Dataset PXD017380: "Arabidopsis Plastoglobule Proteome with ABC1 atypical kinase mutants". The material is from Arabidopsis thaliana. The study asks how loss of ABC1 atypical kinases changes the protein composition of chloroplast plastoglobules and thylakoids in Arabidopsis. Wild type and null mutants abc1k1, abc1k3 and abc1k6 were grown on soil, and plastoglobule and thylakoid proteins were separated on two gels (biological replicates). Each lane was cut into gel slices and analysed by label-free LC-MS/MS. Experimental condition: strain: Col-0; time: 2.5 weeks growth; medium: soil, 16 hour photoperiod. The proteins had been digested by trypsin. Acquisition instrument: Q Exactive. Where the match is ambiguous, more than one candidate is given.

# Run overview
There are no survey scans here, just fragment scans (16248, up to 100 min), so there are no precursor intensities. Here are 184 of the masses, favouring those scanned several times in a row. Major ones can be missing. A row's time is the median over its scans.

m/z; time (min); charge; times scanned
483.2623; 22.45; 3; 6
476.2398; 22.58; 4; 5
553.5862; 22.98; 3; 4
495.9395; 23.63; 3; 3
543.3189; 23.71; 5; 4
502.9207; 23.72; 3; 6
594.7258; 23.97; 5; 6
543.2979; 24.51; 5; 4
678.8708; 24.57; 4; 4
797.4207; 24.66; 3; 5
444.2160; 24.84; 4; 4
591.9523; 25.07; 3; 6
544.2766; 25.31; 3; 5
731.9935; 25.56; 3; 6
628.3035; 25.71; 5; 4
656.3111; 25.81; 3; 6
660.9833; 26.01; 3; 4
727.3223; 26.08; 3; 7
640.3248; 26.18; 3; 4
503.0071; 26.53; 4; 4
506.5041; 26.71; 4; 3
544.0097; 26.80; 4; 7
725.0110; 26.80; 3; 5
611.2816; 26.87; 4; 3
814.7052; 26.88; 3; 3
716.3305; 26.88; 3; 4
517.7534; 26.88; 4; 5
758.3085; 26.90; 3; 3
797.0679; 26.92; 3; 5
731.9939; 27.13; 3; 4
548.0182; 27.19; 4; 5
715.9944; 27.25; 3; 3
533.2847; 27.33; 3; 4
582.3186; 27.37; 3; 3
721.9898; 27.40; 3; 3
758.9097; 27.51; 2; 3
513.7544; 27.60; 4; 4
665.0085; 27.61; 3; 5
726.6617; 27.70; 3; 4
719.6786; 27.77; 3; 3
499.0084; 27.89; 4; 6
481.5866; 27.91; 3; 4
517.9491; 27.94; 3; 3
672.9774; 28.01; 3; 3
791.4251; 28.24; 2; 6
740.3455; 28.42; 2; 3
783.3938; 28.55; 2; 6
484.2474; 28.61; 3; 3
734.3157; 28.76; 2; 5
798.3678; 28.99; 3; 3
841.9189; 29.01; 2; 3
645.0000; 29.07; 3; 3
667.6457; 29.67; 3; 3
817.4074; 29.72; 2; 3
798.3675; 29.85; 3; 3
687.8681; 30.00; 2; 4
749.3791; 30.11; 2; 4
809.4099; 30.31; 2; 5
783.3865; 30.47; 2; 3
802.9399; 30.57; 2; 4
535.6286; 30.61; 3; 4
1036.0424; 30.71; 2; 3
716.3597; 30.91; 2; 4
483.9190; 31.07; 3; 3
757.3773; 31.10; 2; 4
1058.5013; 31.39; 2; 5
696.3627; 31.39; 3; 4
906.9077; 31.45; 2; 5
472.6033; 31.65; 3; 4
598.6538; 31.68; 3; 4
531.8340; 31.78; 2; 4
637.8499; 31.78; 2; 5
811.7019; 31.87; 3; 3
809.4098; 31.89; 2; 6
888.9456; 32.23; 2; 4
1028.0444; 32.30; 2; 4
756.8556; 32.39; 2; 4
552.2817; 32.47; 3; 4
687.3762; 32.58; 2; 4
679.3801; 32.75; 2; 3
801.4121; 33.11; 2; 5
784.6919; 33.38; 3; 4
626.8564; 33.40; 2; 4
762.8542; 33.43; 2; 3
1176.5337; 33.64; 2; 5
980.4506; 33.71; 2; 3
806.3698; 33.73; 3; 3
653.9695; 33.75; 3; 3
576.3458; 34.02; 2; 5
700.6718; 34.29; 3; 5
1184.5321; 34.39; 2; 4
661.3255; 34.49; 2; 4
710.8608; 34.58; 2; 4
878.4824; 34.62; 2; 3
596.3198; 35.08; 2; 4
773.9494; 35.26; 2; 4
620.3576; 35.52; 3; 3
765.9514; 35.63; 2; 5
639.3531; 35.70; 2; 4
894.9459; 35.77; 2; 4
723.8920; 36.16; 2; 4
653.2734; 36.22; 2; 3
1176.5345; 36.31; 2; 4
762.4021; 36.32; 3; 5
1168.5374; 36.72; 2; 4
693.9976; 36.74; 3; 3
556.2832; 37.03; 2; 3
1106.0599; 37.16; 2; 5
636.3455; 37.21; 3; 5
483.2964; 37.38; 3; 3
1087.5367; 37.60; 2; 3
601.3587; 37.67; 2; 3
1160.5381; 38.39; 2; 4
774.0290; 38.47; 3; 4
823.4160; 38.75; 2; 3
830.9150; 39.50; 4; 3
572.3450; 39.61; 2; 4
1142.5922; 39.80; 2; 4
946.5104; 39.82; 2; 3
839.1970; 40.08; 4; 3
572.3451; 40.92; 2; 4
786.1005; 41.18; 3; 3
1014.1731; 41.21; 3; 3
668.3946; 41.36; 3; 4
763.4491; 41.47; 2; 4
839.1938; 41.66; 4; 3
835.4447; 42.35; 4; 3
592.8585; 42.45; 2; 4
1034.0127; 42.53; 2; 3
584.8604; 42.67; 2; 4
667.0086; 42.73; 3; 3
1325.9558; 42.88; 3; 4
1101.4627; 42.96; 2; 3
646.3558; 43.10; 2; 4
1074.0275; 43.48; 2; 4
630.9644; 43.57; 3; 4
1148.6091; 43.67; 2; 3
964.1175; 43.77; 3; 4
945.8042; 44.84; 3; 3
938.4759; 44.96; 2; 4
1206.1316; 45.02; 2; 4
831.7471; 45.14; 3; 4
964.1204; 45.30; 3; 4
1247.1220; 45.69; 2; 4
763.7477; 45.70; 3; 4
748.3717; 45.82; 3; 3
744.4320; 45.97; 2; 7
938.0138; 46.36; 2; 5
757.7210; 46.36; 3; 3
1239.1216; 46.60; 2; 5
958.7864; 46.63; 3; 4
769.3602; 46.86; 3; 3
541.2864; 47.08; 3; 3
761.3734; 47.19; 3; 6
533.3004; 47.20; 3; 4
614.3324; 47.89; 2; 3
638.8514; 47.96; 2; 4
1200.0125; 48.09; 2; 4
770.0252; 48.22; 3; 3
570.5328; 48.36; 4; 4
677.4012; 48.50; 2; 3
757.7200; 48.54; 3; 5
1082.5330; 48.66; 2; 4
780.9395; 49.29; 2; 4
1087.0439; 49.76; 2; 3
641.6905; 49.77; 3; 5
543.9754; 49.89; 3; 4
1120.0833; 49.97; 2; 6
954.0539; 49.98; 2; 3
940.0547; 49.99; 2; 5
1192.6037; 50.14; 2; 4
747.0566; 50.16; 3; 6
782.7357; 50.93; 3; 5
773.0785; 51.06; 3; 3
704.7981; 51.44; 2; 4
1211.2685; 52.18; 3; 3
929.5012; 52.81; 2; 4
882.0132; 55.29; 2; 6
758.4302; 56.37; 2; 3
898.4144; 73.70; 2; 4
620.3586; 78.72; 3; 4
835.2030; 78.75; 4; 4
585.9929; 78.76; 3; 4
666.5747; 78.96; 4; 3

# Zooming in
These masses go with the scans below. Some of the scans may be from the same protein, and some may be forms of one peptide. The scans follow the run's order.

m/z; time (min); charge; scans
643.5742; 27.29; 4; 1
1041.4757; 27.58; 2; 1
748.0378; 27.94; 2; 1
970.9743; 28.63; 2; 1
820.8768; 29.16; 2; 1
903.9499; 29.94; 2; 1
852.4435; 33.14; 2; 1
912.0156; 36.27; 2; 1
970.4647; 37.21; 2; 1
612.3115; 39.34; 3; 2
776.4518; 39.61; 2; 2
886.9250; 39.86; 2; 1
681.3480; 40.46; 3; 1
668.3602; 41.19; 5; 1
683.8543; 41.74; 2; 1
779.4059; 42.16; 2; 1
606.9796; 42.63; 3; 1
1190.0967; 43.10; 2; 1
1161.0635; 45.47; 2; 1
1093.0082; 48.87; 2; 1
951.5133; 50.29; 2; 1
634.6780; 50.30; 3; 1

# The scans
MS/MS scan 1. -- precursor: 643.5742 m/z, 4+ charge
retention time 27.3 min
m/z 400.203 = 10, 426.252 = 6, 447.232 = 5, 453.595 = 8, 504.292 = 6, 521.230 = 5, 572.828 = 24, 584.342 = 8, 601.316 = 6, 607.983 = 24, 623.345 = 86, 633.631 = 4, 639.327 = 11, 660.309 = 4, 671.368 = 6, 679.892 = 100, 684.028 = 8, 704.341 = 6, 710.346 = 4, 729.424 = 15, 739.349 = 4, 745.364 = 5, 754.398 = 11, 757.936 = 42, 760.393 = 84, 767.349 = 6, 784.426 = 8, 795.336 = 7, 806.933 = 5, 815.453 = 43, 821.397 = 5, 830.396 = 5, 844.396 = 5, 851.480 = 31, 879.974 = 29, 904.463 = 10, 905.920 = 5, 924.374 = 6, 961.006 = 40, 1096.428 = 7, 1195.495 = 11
Suggested sequence: EYGGDKYEN(deam)GVITHRPPPIQSGR (secure, 99%)
Assigned peaks: [(447.232, "y4"), (851.480, "y8"), (504.292, "y9++"), (572.828, "y10++"), (623.345, "y11++"), (679.892, "y12++"), (453.595, "y12+++"), (729.424, "y13++"), (757.936, "y14++"), (815.453, "y15++"), (879.974, "y16++"), (684.028, "y18+++"), (760.393, "y21+++"), (671.368, "y12-NH3++"), (806.933, "y15-NH3++"), (795.336, "b7-H2O"), (924.374, "b8-H2O"), (1096.428, "b10-H2O"), (1195.495, "b11-H2O"), (639.327, "precursor-NH3++++")]

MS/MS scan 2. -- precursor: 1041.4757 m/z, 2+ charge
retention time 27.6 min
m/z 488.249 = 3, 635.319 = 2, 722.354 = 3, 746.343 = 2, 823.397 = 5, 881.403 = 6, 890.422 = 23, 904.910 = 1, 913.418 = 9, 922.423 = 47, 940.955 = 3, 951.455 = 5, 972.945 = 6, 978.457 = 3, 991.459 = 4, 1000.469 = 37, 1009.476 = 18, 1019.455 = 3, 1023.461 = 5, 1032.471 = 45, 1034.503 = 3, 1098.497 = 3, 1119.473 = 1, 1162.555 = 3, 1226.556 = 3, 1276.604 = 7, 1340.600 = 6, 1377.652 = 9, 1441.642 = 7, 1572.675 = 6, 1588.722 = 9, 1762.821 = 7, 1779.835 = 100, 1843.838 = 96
Suggested sequence: HTPGTFTNQM(ox)QTSFSEPR (secure, 99%)
Assigned peaks: [(488.249, "y4"), (635.319, "y5"), (722.354, "y6"), (823.397, "y7"), (951.455, "y8"), (1098.497, "y9"), (1226.556, "y10"), (1340.600, "y11"), (1441.642, "y12"), (1588.722, "y13"), (1843.838, "y16"), (922.423, "y16++"), (972.945, "y17++"), (1162.555, "y10-CH4SO"), (1276.604, "y11-CH4SO"), (1377.652, "y12-CH4SO"), (1779.835, "y16-CH4SO"), (890.422, "y16-CH4SO++"), (913.418, "y16-H2O++"), (1009.476, "precursor-CH4SO++"), (1032.471, "precursor-H2O++")]

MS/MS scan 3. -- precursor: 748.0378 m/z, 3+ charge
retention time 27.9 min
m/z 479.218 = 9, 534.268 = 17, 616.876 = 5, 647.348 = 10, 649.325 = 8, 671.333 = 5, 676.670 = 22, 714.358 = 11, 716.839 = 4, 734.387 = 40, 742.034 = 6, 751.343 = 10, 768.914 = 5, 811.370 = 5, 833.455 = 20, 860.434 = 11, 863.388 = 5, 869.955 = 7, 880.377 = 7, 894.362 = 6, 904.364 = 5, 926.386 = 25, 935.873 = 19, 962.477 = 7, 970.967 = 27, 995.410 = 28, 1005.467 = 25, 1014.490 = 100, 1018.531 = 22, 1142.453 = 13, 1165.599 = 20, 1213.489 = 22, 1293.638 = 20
Suggested sequence: TLSSDSDKDKFGQVSISNASR (secure, 99%)
Assigned peaks: [(534.268, "y5"), (647.348, "y6"), (734.387, "y7"), (833.455, "y8"), (1018.531, "y10"), (1165.599, "y11"), (768.914, "y14++"), (869.955, "y16++"), (970.967, "y18++"), (1014.490, "y19++"), (714.358, "y20+++"), (1005.467, "y19-H2O++"), (742.034, "precursor-H2O+++")]

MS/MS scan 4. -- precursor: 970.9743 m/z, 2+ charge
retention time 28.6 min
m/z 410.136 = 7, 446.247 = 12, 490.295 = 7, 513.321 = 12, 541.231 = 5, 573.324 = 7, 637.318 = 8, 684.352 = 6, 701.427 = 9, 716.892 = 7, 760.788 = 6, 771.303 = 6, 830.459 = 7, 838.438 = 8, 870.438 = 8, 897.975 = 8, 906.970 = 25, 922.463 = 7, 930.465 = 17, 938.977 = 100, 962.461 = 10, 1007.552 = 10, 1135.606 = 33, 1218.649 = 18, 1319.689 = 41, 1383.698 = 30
Suggested sequence: SNGGELTM(ox)GAIEKM(ox)ELTK (probable, 90%)
Assigned peaks: [(490.295, "y4"), (637.318, "y5"), (1007.552, "y8"), (1135.606, "y10"), (1383.698, "y12"), (870.438, "y16++"), (573.324, "y5-CH4SO"), (701.427, "y6-CH4SO"), (1218.649, "y11-CH4SO"), (1319.689, "y12-CH4SO"), (838.438, "y16-CH4SO++"), (541.231, "b6-NH3"), (938.977, "precursor-CH4SO++"), (962.461, "precursor-NH3++")]

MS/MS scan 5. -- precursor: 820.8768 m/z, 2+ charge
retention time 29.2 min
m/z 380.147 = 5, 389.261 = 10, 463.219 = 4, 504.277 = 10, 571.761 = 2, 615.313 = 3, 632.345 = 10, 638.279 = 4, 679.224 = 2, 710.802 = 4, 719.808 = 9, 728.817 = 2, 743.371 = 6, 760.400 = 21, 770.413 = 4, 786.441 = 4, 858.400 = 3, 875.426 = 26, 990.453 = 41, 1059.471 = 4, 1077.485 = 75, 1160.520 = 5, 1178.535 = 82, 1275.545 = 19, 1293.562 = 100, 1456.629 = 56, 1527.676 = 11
Suggested sequence: LAYTAHLEEDYC(cam)R (probable, 90%)
Assigned peaks: [(1293.562, "y10"), (1456.629, "y11"), (728.817, "y11++"), (1527.676, "y12"), (770.413, "b7"), (1275.545, "y10-H2O"), (638.279, "y10-H2O++"), (719.808, "y11-H2O++")]

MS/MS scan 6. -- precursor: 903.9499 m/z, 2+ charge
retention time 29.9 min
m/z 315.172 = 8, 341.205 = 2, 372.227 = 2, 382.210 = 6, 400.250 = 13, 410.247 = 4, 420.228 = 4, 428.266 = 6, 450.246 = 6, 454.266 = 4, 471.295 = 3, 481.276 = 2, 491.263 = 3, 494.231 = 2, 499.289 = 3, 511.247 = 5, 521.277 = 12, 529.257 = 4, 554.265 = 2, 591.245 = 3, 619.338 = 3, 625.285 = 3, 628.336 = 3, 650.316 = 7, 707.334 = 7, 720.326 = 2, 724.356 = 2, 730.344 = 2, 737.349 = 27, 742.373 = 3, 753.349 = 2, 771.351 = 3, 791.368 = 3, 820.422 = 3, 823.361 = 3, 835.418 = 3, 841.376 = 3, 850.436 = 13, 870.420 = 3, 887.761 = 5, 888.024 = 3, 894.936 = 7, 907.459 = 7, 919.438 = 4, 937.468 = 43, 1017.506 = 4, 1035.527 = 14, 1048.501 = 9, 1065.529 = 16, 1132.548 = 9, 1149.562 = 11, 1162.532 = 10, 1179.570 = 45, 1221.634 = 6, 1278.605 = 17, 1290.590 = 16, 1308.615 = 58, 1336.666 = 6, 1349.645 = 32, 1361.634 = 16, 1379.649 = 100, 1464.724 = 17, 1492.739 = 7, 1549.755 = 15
Suggested sequence: VSAGLAENQSLSETWSK (favoured, 75%)
Assigned peaks: [(420.228, "y3"), (521.277, "y4"), (650.316, "y5"), (737.349, "y6"), (850.436, "y7"), (937.468, "y8"), (1065.529, "y9"), (1179.570, "y10"), (1308.615, "y11"), (1379.649, "y12"), (1492.739, "y13"), (1549.755, "y14"), (315.172, "b4"), (499.289, "b6"), (628.336, "b7"), (742.373, "b8"), (720.326, "y6-NH3"), (1048.501, "y9-NH3"), (1162.532, "y10-NH3"), (1290.590, "y11-H2O"), (1361.634, "y12-H2O"), (410.247, "b5-H2O"), (481.276, "b6-H2O"), (724.356, "b8-H2O"), (471.295, "a6"), (894.936, "precursor-H2O++")]

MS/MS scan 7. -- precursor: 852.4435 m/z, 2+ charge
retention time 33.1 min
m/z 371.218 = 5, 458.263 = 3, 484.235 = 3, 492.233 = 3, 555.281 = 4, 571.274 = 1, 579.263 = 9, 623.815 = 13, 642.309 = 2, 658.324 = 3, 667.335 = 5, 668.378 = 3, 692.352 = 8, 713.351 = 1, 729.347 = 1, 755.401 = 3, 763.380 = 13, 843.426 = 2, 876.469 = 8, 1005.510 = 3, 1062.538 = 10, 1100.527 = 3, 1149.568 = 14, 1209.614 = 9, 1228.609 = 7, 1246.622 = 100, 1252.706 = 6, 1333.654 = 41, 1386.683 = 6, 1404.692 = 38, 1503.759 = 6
Suggested sequence: SLVASPSGEIALSSEEK (secure, 99%)
Assigned peaks: [(492.233, "y4"), (579.263, "y5"), (692.352, "y6"), (763.380, "y7"), (876.469, "y8"), (1005.510, "y9"), (1062.538, "y10"), (1149.568, "y11"), (1246.622, "y12"), (623.815, "y12++"), (1333.654, "y13"), (667.335, "y13++"), (1404.692, "y14"), (1503.759, "y15"), (458.263, "b5"), (1228.609, "y12-H2O"), (658.324, "y13-H2O++"), (1386.683, "y14-H2O"), (555.281, "int PSGEIA")]

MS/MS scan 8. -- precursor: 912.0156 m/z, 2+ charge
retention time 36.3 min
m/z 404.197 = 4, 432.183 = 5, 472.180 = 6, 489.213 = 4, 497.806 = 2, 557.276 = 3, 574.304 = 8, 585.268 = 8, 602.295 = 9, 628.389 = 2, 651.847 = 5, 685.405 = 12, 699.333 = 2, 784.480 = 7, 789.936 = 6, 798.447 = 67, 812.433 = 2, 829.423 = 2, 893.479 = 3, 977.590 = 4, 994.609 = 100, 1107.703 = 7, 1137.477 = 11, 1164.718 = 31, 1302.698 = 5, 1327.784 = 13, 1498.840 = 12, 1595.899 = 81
Suggested sequence: NIPGNYGLPIVGPIKDR (secure, 99%)
Assigned peaks: [(628.389, "y5"), (685.405, "y6"), (784.480, "y7"), (994.609, "y9"), (497.806, "y9++"), (1107.703, "y10"), (1164.718, "y11"), (1327.784, "y12"), (1498.840, "y14"), (1595.899, "y15"), (798.447, "y15++"), (829.423, "b8"), (977.590, "y9-NH3"), (789.936, "y15-NH3++"), (489.213, "int PGNYG"), (602.295, "int PGNYGL")]

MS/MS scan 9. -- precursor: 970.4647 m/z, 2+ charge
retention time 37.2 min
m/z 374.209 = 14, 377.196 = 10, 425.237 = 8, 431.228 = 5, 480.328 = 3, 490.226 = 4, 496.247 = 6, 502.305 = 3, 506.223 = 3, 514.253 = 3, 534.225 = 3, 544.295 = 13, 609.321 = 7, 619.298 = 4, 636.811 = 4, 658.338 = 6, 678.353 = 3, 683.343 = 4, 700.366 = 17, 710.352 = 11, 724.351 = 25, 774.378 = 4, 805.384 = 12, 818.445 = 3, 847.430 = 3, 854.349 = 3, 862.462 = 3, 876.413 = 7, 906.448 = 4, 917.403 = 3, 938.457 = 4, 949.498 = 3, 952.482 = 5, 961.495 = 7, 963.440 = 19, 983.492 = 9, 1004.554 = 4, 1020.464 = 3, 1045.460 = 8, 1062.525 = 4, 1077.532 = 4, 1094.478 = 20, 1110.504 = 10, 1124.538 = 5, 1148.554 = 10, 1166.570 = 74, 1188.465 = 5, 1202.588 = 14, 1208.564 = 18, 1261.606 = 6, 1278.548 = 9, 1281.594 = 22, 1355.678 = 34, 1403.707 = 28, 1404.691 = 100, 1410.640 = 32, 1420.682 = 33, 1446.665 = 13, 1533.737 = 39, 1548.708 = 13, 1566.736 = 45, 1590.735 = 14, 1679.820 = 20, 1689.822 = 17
Suggested sequence: M(ox)LLGVEDPYTFNPYHK (probable, 90%)
Assigned peaks: [(544.295, "y4"), (658.338, "y5"), (805.384, "y6"), (906.448, "y7"), (1166.570, "y9"), (1281.594, "y10"), (1410.640, "y11"), (1566.736, "y13"), (1679.820, "y14"), (374.209, "b3"), (431.228, "b4"), (774.378, "b7"), (1148.554, "y9-H2O"), (1548.708, "y13-H2O")]

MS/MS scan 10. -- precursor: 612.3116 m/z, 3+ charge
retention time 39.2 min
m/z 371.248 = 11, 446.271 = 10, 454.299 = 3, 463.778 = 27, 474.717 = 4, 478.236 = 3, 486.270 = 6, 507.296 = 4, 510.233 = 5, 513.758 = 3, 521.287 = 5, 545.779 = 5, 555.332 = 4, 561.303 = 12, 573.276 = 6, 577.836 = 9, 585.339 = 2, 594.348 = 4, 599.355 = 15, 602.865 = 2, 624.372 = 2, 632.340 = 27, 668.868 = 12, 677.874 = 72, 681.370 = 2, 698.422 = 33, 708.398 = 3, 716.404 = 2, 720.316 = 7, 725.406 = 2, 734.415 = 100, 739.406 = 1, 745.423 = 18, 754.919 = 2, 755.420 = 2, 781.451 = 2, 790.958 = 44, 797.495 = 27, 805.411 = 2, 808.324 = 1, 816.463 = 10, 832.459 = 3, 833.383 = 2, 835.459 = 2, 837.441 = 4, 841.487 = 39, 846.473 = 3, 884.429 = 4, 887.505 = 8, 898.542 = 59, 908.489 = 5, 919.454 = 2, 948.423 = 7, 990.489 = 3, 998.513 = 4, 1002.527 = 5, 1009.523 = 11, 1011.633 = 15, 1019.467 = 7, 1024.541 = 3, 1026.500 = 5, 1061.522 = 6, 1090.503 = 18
Suggested sequence: GRPFDM(ox)LDAALADTVAR (secure, 99%)
Assigned peaks: [(446.271, "y4"), (561.303, "y5"), (632.340, "y6"), (745.423, "y7"), (816.463, "y8"), (887.505, "y9"), (1002.527, "y10"), (573.276, "b5"), (720.316, "b6"), (948.423, "b8"), (474.717, "b8++"), (1019.467, "b9"), (510.233, "b9++"), (1090.503, "b10"), (884.429, "b8-CH4SO"), (1026.500, "b10-CH4SO")]

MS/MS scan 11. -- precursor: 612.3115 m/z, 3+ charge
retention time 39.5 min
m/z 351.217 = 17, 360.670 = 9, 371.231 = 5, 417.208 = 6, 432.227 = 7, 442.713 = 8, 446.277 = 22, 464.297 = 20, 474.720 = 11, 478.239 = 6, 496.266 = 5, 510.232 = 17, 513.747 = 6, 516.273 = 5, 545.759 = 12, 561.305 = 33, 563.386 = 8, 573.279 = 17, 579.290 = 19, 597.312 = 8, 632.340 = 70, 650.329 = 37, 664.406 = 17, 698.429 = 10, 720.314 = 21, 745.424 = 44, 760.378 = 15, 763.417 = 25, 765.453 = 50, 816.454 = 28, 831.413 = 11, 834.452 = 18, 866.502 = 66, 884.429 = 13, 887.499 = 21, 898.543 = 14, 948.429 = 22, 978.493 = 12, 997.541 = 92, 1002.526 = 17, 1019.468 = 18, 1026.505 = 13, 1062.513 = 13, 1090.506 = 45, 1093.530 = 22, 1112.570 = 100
Same precursor as scan 10 and at about the same time. The peaks in common include that scan's b10, y4, y5, y6, y7, y8, y9 and y10.
Suggested sequence: GRPFDM(ox)LDAALADTVAR (secure, 99%)
Assigned peaks: [(446.277, "y4"), (561.305, "y5"), (632.340, "y6"), (745.424, "y7"), (816.454, "y8"), (887.499, "y9"), (1002.526, "y10"), (573.279, "b5"), (720.314, "b6"), (417.208, "b7++"), (948.429, "b8"), (474.720, "b8++"), (1019.468, "b9"), (510.232, "b9++"), (1090.506, "b10"), (545.759, "b10++"), (884.429, "b8-CH4SO"), (1026.505, "b10-CH4SO"), (1062.513, "a10")]
Probable co-eluting peptide: SIDAGDYDYAIAFQER (3+, m/z 611.95): y4 579.290, y5 650.329, y6 763.417, y7 834.452

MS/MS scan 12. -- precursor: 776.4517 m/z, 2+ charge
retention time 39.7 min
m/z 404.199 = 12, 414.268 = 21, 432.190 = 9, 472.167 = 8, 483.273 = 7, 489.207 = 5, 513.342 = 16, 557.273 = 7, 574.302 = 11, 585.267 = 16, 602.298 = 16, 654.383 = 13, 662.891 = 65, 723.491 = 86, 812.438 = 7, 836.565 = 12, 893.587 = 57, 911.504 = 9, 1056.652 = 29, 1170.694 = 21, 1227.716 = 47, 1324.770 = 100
Against scan 8, the neutral mass is about 271.13 Da lighter. Shifted by that mass: that scan's y7 to 513.342 (y5 here), y10 to 836.565 (y8 here), y11 to 893.587 (y9 here), y12 to 1056.652 (y10 here), y14 to 1227.716 (y12 here).
Suggested sequence: NIPGNYGLPIVGPIK (secure, 99%)
Assigned peaks: [(513.342, "y5"), (836.565, "y8"), (893.587, "y9"), (1056.652, "y10"), (1170.694, "y11"), (1227.716, "y12"), (1324.770, "y13"), (662.891, "y13++"), (432.190, "int PGNY"), (602.298, "int PGNYGL")]

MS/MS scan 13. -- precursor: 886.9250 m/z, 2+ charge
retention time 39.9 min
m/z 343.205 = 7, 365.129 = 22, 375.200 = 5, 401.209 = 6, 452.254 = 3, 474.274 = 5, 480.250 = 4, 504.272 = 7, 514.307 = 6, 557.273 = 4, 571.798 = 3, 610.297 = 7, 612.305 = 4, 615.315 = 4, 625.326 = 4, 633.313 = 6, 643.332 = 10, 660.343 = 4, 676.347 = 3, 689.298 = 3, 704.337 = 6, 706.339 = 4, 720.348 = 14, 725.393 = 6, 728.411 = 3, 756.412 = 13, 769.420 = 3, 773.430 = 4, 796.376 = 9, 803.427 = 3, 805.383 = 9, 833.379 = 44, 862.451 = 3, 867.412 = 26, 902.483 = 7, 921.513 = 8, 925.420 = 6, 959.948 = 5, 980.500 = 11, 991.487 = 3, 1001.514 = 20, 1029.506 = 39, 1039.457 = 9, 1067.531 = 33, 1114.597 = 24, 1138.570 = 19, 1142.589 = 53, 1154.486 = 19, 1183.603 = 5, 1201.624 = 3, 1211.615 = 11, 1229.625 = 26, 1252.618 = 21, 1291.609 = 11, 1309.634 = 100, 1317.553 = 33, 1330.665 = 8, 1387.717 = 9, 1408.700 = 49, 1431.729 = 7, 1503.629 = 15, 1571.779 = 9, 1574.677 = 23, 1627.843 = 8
Suggested sequence: NSYVGNASIFSELEDK (secure, 99%)
Assigned peaks: [(504.272, "y4"), (633.313, "y5"), (720.348, "y6"), (867.412, "y7"), (980.500, "y8"), (1067.531, "y9"), (1138.570, "y10"), (1252.618, "y11"), (1309.634, "y12"), (1408.700, "y13"), (1571.779, "y14"), (1291.609, "y12-H2O"), (689.298, "b7-NH3")]
Probable co-eluting peptide: VVAWYDNEWGYSQR (2+, m/z 886.91): y5 610.297, y6 796.376, y7 925.420, y9 1154.486, y10 1317.553, y11 1503.629, y12 1574.677

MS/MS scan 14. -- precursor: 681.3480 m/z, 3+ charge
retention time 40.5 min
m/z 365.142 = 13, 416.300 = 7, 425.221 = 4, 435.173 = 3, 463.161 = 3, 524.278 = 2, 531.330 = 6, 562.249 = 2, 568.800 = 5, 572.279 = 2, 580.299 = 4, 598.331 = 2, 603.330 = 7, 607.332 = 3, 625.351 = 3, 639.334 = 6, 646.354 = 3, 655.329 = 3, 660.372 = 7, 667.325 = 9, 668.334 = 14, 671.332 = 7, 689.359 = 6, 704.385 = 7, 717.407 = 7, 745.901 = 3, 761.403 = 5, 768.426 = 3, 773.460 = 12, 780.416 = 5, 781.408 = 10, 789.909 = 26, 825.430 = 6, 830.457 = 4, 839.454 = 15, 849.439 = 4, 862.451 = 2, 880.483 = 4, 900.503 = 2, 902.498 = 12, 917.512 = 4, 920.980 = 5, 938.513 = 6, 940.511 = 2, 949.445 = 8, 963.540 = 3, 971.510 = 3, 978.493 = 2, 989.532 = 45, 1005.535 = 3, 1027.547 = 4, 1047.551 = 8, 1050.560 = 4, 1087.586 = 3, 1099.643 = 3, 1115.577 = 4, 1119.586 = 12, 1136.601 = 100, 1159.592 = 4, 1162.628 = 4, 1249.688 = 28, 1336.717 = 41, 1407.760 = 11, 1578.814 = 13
Relative to scan 13, the neutral mass is about 269.19 Da heavier. Shifted by that mass: that scan's y4 to 773.460 (y6 here), y5 to 902.498 (y7 here), y6 to 989.532 (y8 here), y7 to 1136.601 (y9 here), y8 to 1249.688 (y10 here).
Suggested sequence: NSYVGNASIFSELEDKIR (secure, 99%)
Assigned peaks: [(416.300, "y3"), (531.330, "y4"), (660.372, "y5"), (773.460, "y6"), (902.498, "y7"), (989.532, "y8"), (1136.601, "y9"), (568.800, "y9++"), (1249.688, "y10"), (625.351, "y10++"), (1336.717, "y11"), (1407.760, "y12"), (704.385, "y12++"), (761.403, "y13++"), (1578.814, "y14"), (789.909, "y14++"), (839.454, "y15++"), (920.980, "y16++"), (365.142, "b3"), (971.510, "y8-H2O"), (1119.586, "y9-NH3"), (781.408, "y14-NH3++"), (830.457, "y15-H2O++")]

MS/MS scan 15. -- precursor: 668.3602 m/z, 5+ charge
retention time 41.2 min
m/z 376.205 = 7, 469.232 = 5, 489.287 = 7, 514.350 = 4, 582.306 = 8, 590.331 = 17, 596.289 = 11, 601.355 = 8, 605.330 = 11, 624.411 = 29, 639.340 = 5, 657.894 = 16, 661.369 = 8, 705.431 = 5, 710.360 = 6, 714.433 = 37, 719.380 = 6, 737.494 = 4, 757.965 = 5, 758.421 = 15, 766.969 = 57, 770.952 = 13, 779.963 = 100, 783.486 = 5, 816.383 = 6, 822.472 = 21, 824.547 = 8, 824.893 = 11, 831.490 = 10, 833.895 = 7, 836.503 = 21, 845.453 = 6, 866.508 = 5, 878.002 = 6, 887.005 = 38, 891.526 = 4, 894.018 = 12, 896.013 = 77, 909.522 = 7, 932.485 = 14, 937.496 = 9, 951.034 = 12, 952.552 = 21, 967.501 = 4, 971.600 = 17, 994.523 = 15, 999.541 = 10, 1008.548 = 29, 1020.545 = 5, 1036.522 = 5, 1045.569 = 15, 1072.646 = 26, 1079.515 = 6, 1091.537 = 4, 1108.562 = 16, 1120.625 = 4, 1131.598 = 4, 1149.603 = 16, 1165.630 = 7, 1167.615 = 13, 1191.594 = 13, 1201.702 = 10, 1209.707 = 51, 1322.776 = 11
Suggested sequence: none found
Some peaks fit a peptide that may have been co-isolated: VIEEPLIHTFSLPPALVK (3+, m/z 668.39): y6 624.411, y7 737.494, y10 1072.646, y11 1209.707, y12 1322.776

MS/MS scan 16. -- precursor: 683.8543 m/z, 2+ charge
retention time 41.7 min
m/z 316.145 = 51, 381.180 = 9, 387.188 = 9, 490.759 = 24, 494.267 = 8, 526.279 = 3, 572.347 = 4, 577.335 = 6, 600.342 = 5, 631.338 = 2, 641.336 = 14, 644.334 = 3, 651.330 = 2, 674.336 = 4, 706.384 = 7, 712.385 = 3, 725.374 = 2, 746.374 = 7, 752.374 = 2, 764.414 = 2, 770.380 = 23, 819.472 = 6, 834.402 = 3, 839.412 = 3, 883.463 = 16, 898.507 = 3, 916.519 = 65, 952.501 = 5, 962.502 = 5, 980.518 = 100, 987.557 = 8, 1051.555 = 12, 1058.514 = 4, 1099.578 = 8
Suggested sequence: SDLAPLEFLM(ox)SK (secure, 99%)
Assigned peaks: [(381.180, "y3"), (494.267, "y4"), (641.336, "y5"), (770.380, "y6"), (883.463, "y7"), (980.518, "y8"), (490.759, "y8++"), (1051.555, "y9"), (526.279, "y9++"), (387.188, "b4"), (577.335, "y5-CH4SO"), (706.384, "y6-CH4SO"), (752.374, "y6-H2O"), (916.519, "y8-CH4SO"), (962.502, "y8-H2O"), (987.557, "y9-CH4SO"), (631.338, "y11-H2O++"), (600.342, "int PLEFL")]

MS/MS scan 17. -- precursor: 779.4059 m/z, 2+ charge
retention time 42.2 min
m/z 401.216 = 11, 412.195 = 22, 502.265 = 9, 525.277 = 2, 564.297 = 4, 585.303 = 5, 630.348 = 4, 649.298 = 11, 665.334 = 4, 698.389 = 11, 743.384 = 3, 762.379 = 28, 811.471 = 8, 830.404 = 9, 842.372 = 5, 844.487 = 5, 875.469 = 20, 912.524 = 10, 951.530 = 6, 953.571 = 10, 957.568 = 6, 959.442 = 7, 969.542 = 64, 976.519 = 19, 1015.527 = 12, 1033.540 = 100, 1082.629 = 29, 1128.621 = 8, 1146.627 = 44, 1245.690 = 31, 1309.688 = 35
Suggested sequence: TFYLGTLLM(ox)TPER (secure, 99%)
Assigned peaks: [(401.216, "y3"), (502.265, "y4"), (649.298, "y5"), (762.379, "y6"), (875.469, "y7"), (976.519, "y8"), (1033.540, "y9"), (1146.627, "y10"), (1309.688, "y11"), (525.277, "b4"), (585.303, "y5-CH4SO"), (698.389, "y6-CH4SO"), (811.471, "y7-CH4SO"), (912.524, "y8-CH4SO"), (969.542, "y9-CH4SO"), (1015.527, "y9-H2O"), (1082.629, "y10-CH4SO"), (1128.621, "y10-H2O"), (1245.690, "y11-CH4SO"), (665.334, "b6-H2O")]

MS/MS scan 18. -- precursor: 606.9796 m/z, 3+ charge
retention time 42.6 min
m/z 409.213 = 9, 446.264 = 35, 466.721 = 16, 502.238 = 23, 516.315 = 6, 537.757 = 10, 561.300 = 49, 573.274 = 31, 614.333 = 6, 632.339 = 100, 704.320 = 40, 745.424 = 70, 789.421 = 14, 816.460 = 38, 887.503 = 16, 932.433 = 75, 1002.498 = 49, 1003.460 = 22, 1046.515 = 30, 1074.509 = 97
Against scan 11, this peptide measures about 16.00 Da lighter. Recurring here: that scan's b5, y5, y6, y7, y8 and y9. Moved by the same mass, divided by the ion's charge: that scan's b6 to 704.320, b8 to 932.433, b8++ to 466.721, b9 to 1003.460, b9++ to 502.238.
Suggested sequence: GRPFDMLDAALADTVAR (secure, 99%)
Assigned peaks: [(561.300, "y5"), (632.339, "y6"), (745.424, "y7"), (816.460, "y8"), (887.503, "y9"), (573.274, "b5"), (704.320, "b6"), (932.433, "b8"), (466.721, "b8++"), (1003.460, "b9"), (502.238, "b9++"), (1074.509, "b10"), (537.757, "b10++"), (614.333, "y6-H2O"), (1046.515, "a10")]

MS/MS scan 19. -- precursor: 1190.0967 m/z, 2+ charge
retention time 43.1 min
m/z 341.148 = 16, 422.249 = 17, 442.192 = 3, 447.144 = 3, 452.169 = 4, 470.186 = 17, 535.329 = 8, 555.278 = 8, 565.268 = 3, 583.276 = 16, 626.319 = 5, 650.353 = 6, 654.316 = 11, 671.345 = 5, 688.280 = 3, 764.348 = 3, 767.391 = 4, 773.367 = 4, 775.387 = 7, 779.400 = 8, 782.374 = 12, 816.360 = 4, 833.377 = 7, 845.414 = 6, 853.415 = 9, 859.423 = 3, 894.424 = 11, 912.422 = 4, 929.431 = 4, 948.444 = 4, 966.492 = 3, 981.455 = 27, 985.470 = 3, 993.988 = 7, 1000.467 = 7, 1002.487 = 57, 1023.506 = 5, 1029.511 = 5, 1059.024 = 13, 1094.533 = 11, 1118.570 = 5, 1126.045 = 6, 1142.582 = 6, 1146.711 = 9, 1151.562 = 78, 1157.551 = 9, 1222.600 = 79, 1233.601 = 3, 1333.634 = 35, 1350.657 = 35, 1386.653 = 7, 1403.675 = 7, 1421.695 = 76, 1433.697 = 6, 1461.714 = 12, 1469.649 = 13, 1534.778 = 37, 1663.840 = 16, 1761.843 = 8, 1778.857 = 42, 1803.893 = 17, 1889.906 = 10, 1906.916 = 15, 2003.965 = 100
Suggested sequence: VYLPQDELAQAGLSDEDIFAGK (secure, 99%)
Assigned peaks: [(535.329, "y5"), (650.353, "y6"), (779.400, "y7"), (894.424, "y8"), (981.455, "y9"), (1094.533, "y10"), (1151.562, "y11"), (1222.600, "y12"), (1350.657, "y13"), (1421.695, "y14"), (1534.778, "y15"), (1663.840, "y16"), (1778.857, "y17"), (1906.916, "y18"), (2003.965, "y19"), (1002.487, "y19++"), (1059.024, "y20++"), (845.414, "b7"), (1333.634, "y13-NH3"), (1403.675, "y14-H2O"), (1761.843, "y17-NH3"), (341.148, "int PQD"), (470.186, "int PQDE"), (583.276, "int PQDEL"), (654.316, "int PQDELA")]

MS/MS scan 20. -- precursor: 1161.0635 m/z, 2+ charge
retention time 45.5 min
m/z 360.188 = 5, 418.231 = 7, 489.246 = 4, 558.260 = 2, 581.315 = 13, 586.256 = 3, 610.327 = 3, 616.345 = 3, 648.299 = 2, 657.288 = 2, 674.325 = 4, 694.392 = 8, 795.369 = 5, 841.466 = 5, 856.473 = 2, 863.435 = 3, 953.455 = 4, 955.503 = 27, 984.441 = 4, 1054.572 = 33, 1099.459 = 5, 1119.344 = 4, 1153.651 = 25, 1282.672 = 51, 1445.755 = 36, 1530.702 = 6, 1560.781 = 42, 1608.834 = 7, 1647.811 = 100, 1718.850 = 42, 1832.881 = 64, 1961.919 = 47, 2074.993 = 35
Suggested sequence: VM(ox)LENASDYEVVNFLYATAR (secure, 99%)
Assigned peaks: [(581.315, "y5"), (694.392, "y6"), (841.466, "y7"), (955.503, "y8"), (1054.572, "y9"), (1153.651, "y10"), (1282.672, "y11"), (1445.755, "y12"), (1560.781, "y13"), (1647.811, "y14"), (1718.850, "y15"), (1832.881, "y16"), (1961.919, "y17"), (2074.993, "y18"), (360.188, "b3"), (489.246, "b4"), (674.325, "b6"), (586.256, "b5-NH3"), (610.327, "b6-CH4SO"), (657.288, "b6-NH3")]

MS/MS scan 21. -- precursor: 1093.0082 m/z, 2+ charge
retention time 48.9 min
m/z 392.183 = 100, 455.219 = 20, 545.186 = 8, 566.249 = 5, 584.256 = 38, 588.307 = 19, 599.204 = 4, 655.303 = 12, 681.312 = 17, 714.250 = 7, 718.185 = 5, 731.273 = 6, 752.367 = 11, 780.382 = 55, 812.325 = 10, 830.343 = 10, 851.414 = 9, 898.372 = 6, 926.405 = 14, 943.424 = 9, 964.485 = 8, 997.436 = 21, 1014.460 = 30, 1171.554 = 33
Suggested sequence: NEDGEWVLAPVEEEPVPEF (probable, 90%)
Assigned peaks: [(392.183, "y3"), (588.307, "y5"), (1171.554, "y10"), (545.186, "b5"), (731.273, "b6"), (830.343, "b7"), (943.424, "b8"), (1014.460, "b9"), (714.250, "b6-NH3"), (812.325, "b7-H2O"), (926.405, "b8-NH3"), (997.436, "b9-NH3"), (455.219, "int PVEE"), (584.256, "int PVEEE"), (681.312, "int PVEEEP")]

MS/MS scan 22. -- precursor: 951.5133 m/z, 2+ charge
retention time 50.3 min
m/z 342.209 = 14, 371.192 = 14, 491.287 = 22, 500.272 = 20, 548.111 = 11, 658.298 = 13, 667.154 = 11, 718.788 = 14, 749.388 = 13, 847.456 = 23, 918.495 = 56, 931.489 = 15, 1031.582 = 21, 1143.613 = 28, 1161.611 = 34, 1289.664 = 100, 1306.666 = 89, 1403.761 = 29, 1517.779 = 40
Suggested sequence: SLALDIEELADQLSLGSK (probable, 90%)
Assigned peaks: [(491.287, "y5"), (847.456, "y8"), (918.495, "y9"), (1031.582, "y10"), (1289.664, "y12"), (1517.779, "y14"), (500.272, "b5")]

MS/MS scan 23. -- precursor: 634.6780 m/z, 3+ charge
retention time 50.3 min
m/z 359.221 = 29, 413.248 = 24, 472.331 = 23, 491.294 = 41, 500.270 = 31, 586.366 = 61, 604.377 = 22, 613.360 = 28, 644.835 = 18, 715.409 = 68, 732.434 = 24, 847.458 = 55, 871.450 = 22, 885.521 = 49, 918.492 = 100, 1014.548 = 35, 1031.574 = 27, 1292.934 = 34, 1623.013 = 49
The same neutral mass as scan 22, in a different charge state and at about the same time. Recurring here: that scan's b5, y5, y8, y9 and y10.
Suggested sequence: SLALDIEELADQLSLGSK (probable, 90%)
Assigned peaks: [(491.294, "y5"), (604.377, "y6"), (732.434, "y7"), (847.458, "y8"), (918.492, "y9"), (1031.574, "y10"), (500.270, "b5"), (613.360, "b6"), (871.450, "b8"), (586.366, "y6-H2O"), (715.409, "y7-NH3"), (1014.548, "y10-NH3")]

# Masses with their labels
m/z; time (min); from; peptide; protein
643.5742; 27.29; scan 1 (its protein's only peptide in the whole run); EYGGDKYEN(deam)GVITHRPPPIQSGR; MORF1 (rests on one peptide)
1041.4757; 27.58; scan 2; HTPGTFTNQM(ox)QTSFSEPR; RPSaA (or a close relative)
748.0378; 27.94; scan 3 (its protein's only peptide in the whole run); TLSSDSDKDKFGQVSISNASR; CSY2 (rests on one peptide)
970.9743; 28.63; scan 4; SNGGELTM(ox)GAIEKM(ox)ELTK; CYP74A
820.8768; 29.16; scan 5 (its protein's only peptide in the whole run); LAYTAHLEEDYC(cam)R; At3g02760 (rests on one peptide)
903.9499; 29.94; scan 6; VSAGLAENQSLSETWSK (uncertain); -
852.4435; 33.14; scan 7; SLVASPSGEIALSSEEK; PSY1
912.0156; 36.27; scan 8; NIPGNYGLPIVGPIKDR; CYP74A
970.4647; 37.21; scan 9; M(ox)LLGVEDPYTFNPYHK; ATS1
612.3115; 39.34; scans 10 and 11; GRPFDM(ox)LDAALADTVAR; PSY1
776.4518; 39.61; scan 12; NIPGNYGLPIVGPIK; CYP74A
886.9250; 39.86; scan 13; NSYVGNASIFSELEDK; ATS1
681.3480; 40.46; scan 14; NSYVGNASIFSELEDKIR; ATS1
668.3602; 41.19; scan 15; unknown; -
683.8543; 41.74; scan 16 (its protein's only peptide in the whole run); SDLAPLEFLM(ox)SK; DJC76 (rests on one peptide)
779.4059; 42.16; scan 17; TFYLGTLLM(ox)TPER; PSY1
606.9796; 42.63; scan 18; GRPFDMLDAALADTVAR; PSY1
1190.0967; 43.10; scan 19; VYLPQDELAQAGLSDEDIFAGK; PSY1
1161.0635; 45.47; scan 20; VM(ox)LENASDYEVVNFLYATAR; At2g42690
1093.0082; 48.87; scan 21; NEDGEWVLAPVEEEPVPEF; At2g42690
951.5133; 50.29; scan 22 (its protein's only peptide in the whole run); SLALDIEELADQLSLGSK; At2g36290 (Q84VY8) (rests on one peptide)
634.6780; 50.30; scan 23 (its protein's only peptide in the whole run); SLALDIEELADQLSLGSK; At2g36290 (Q84VY8) (rests on one peptide)

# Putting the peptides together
- Scans 4, 8 and 12: 3 peptides of Allene oxide synthase, chloroplastic (CYP74A, Q96242). These scans cover residues 56-72 and 358-375 of its 518 residues.
- Scans 7, 10, 11, 17, 18 and 19: 4 peptides of Phytoene synthase 1, chloroplastic (PSY1, P37271). These scans cover residues 72-88, 145-157, 201-217 and 308-329 of its 422 residues.
- Scans 9, 13 and 14: 3 peptides of Glycerol-3-phosphate acyltransferase, chloroplastic (ATS1, Q43307). These scans cover residues 162-177 and 201-218 of its 459 residues.
- Scans 20 and 21: 2 peptides of Phospholipase A1-IIdelta (At2g42690, Q9SJI7). These scans cover residues 69-88 and 394-412 of its 412 residues.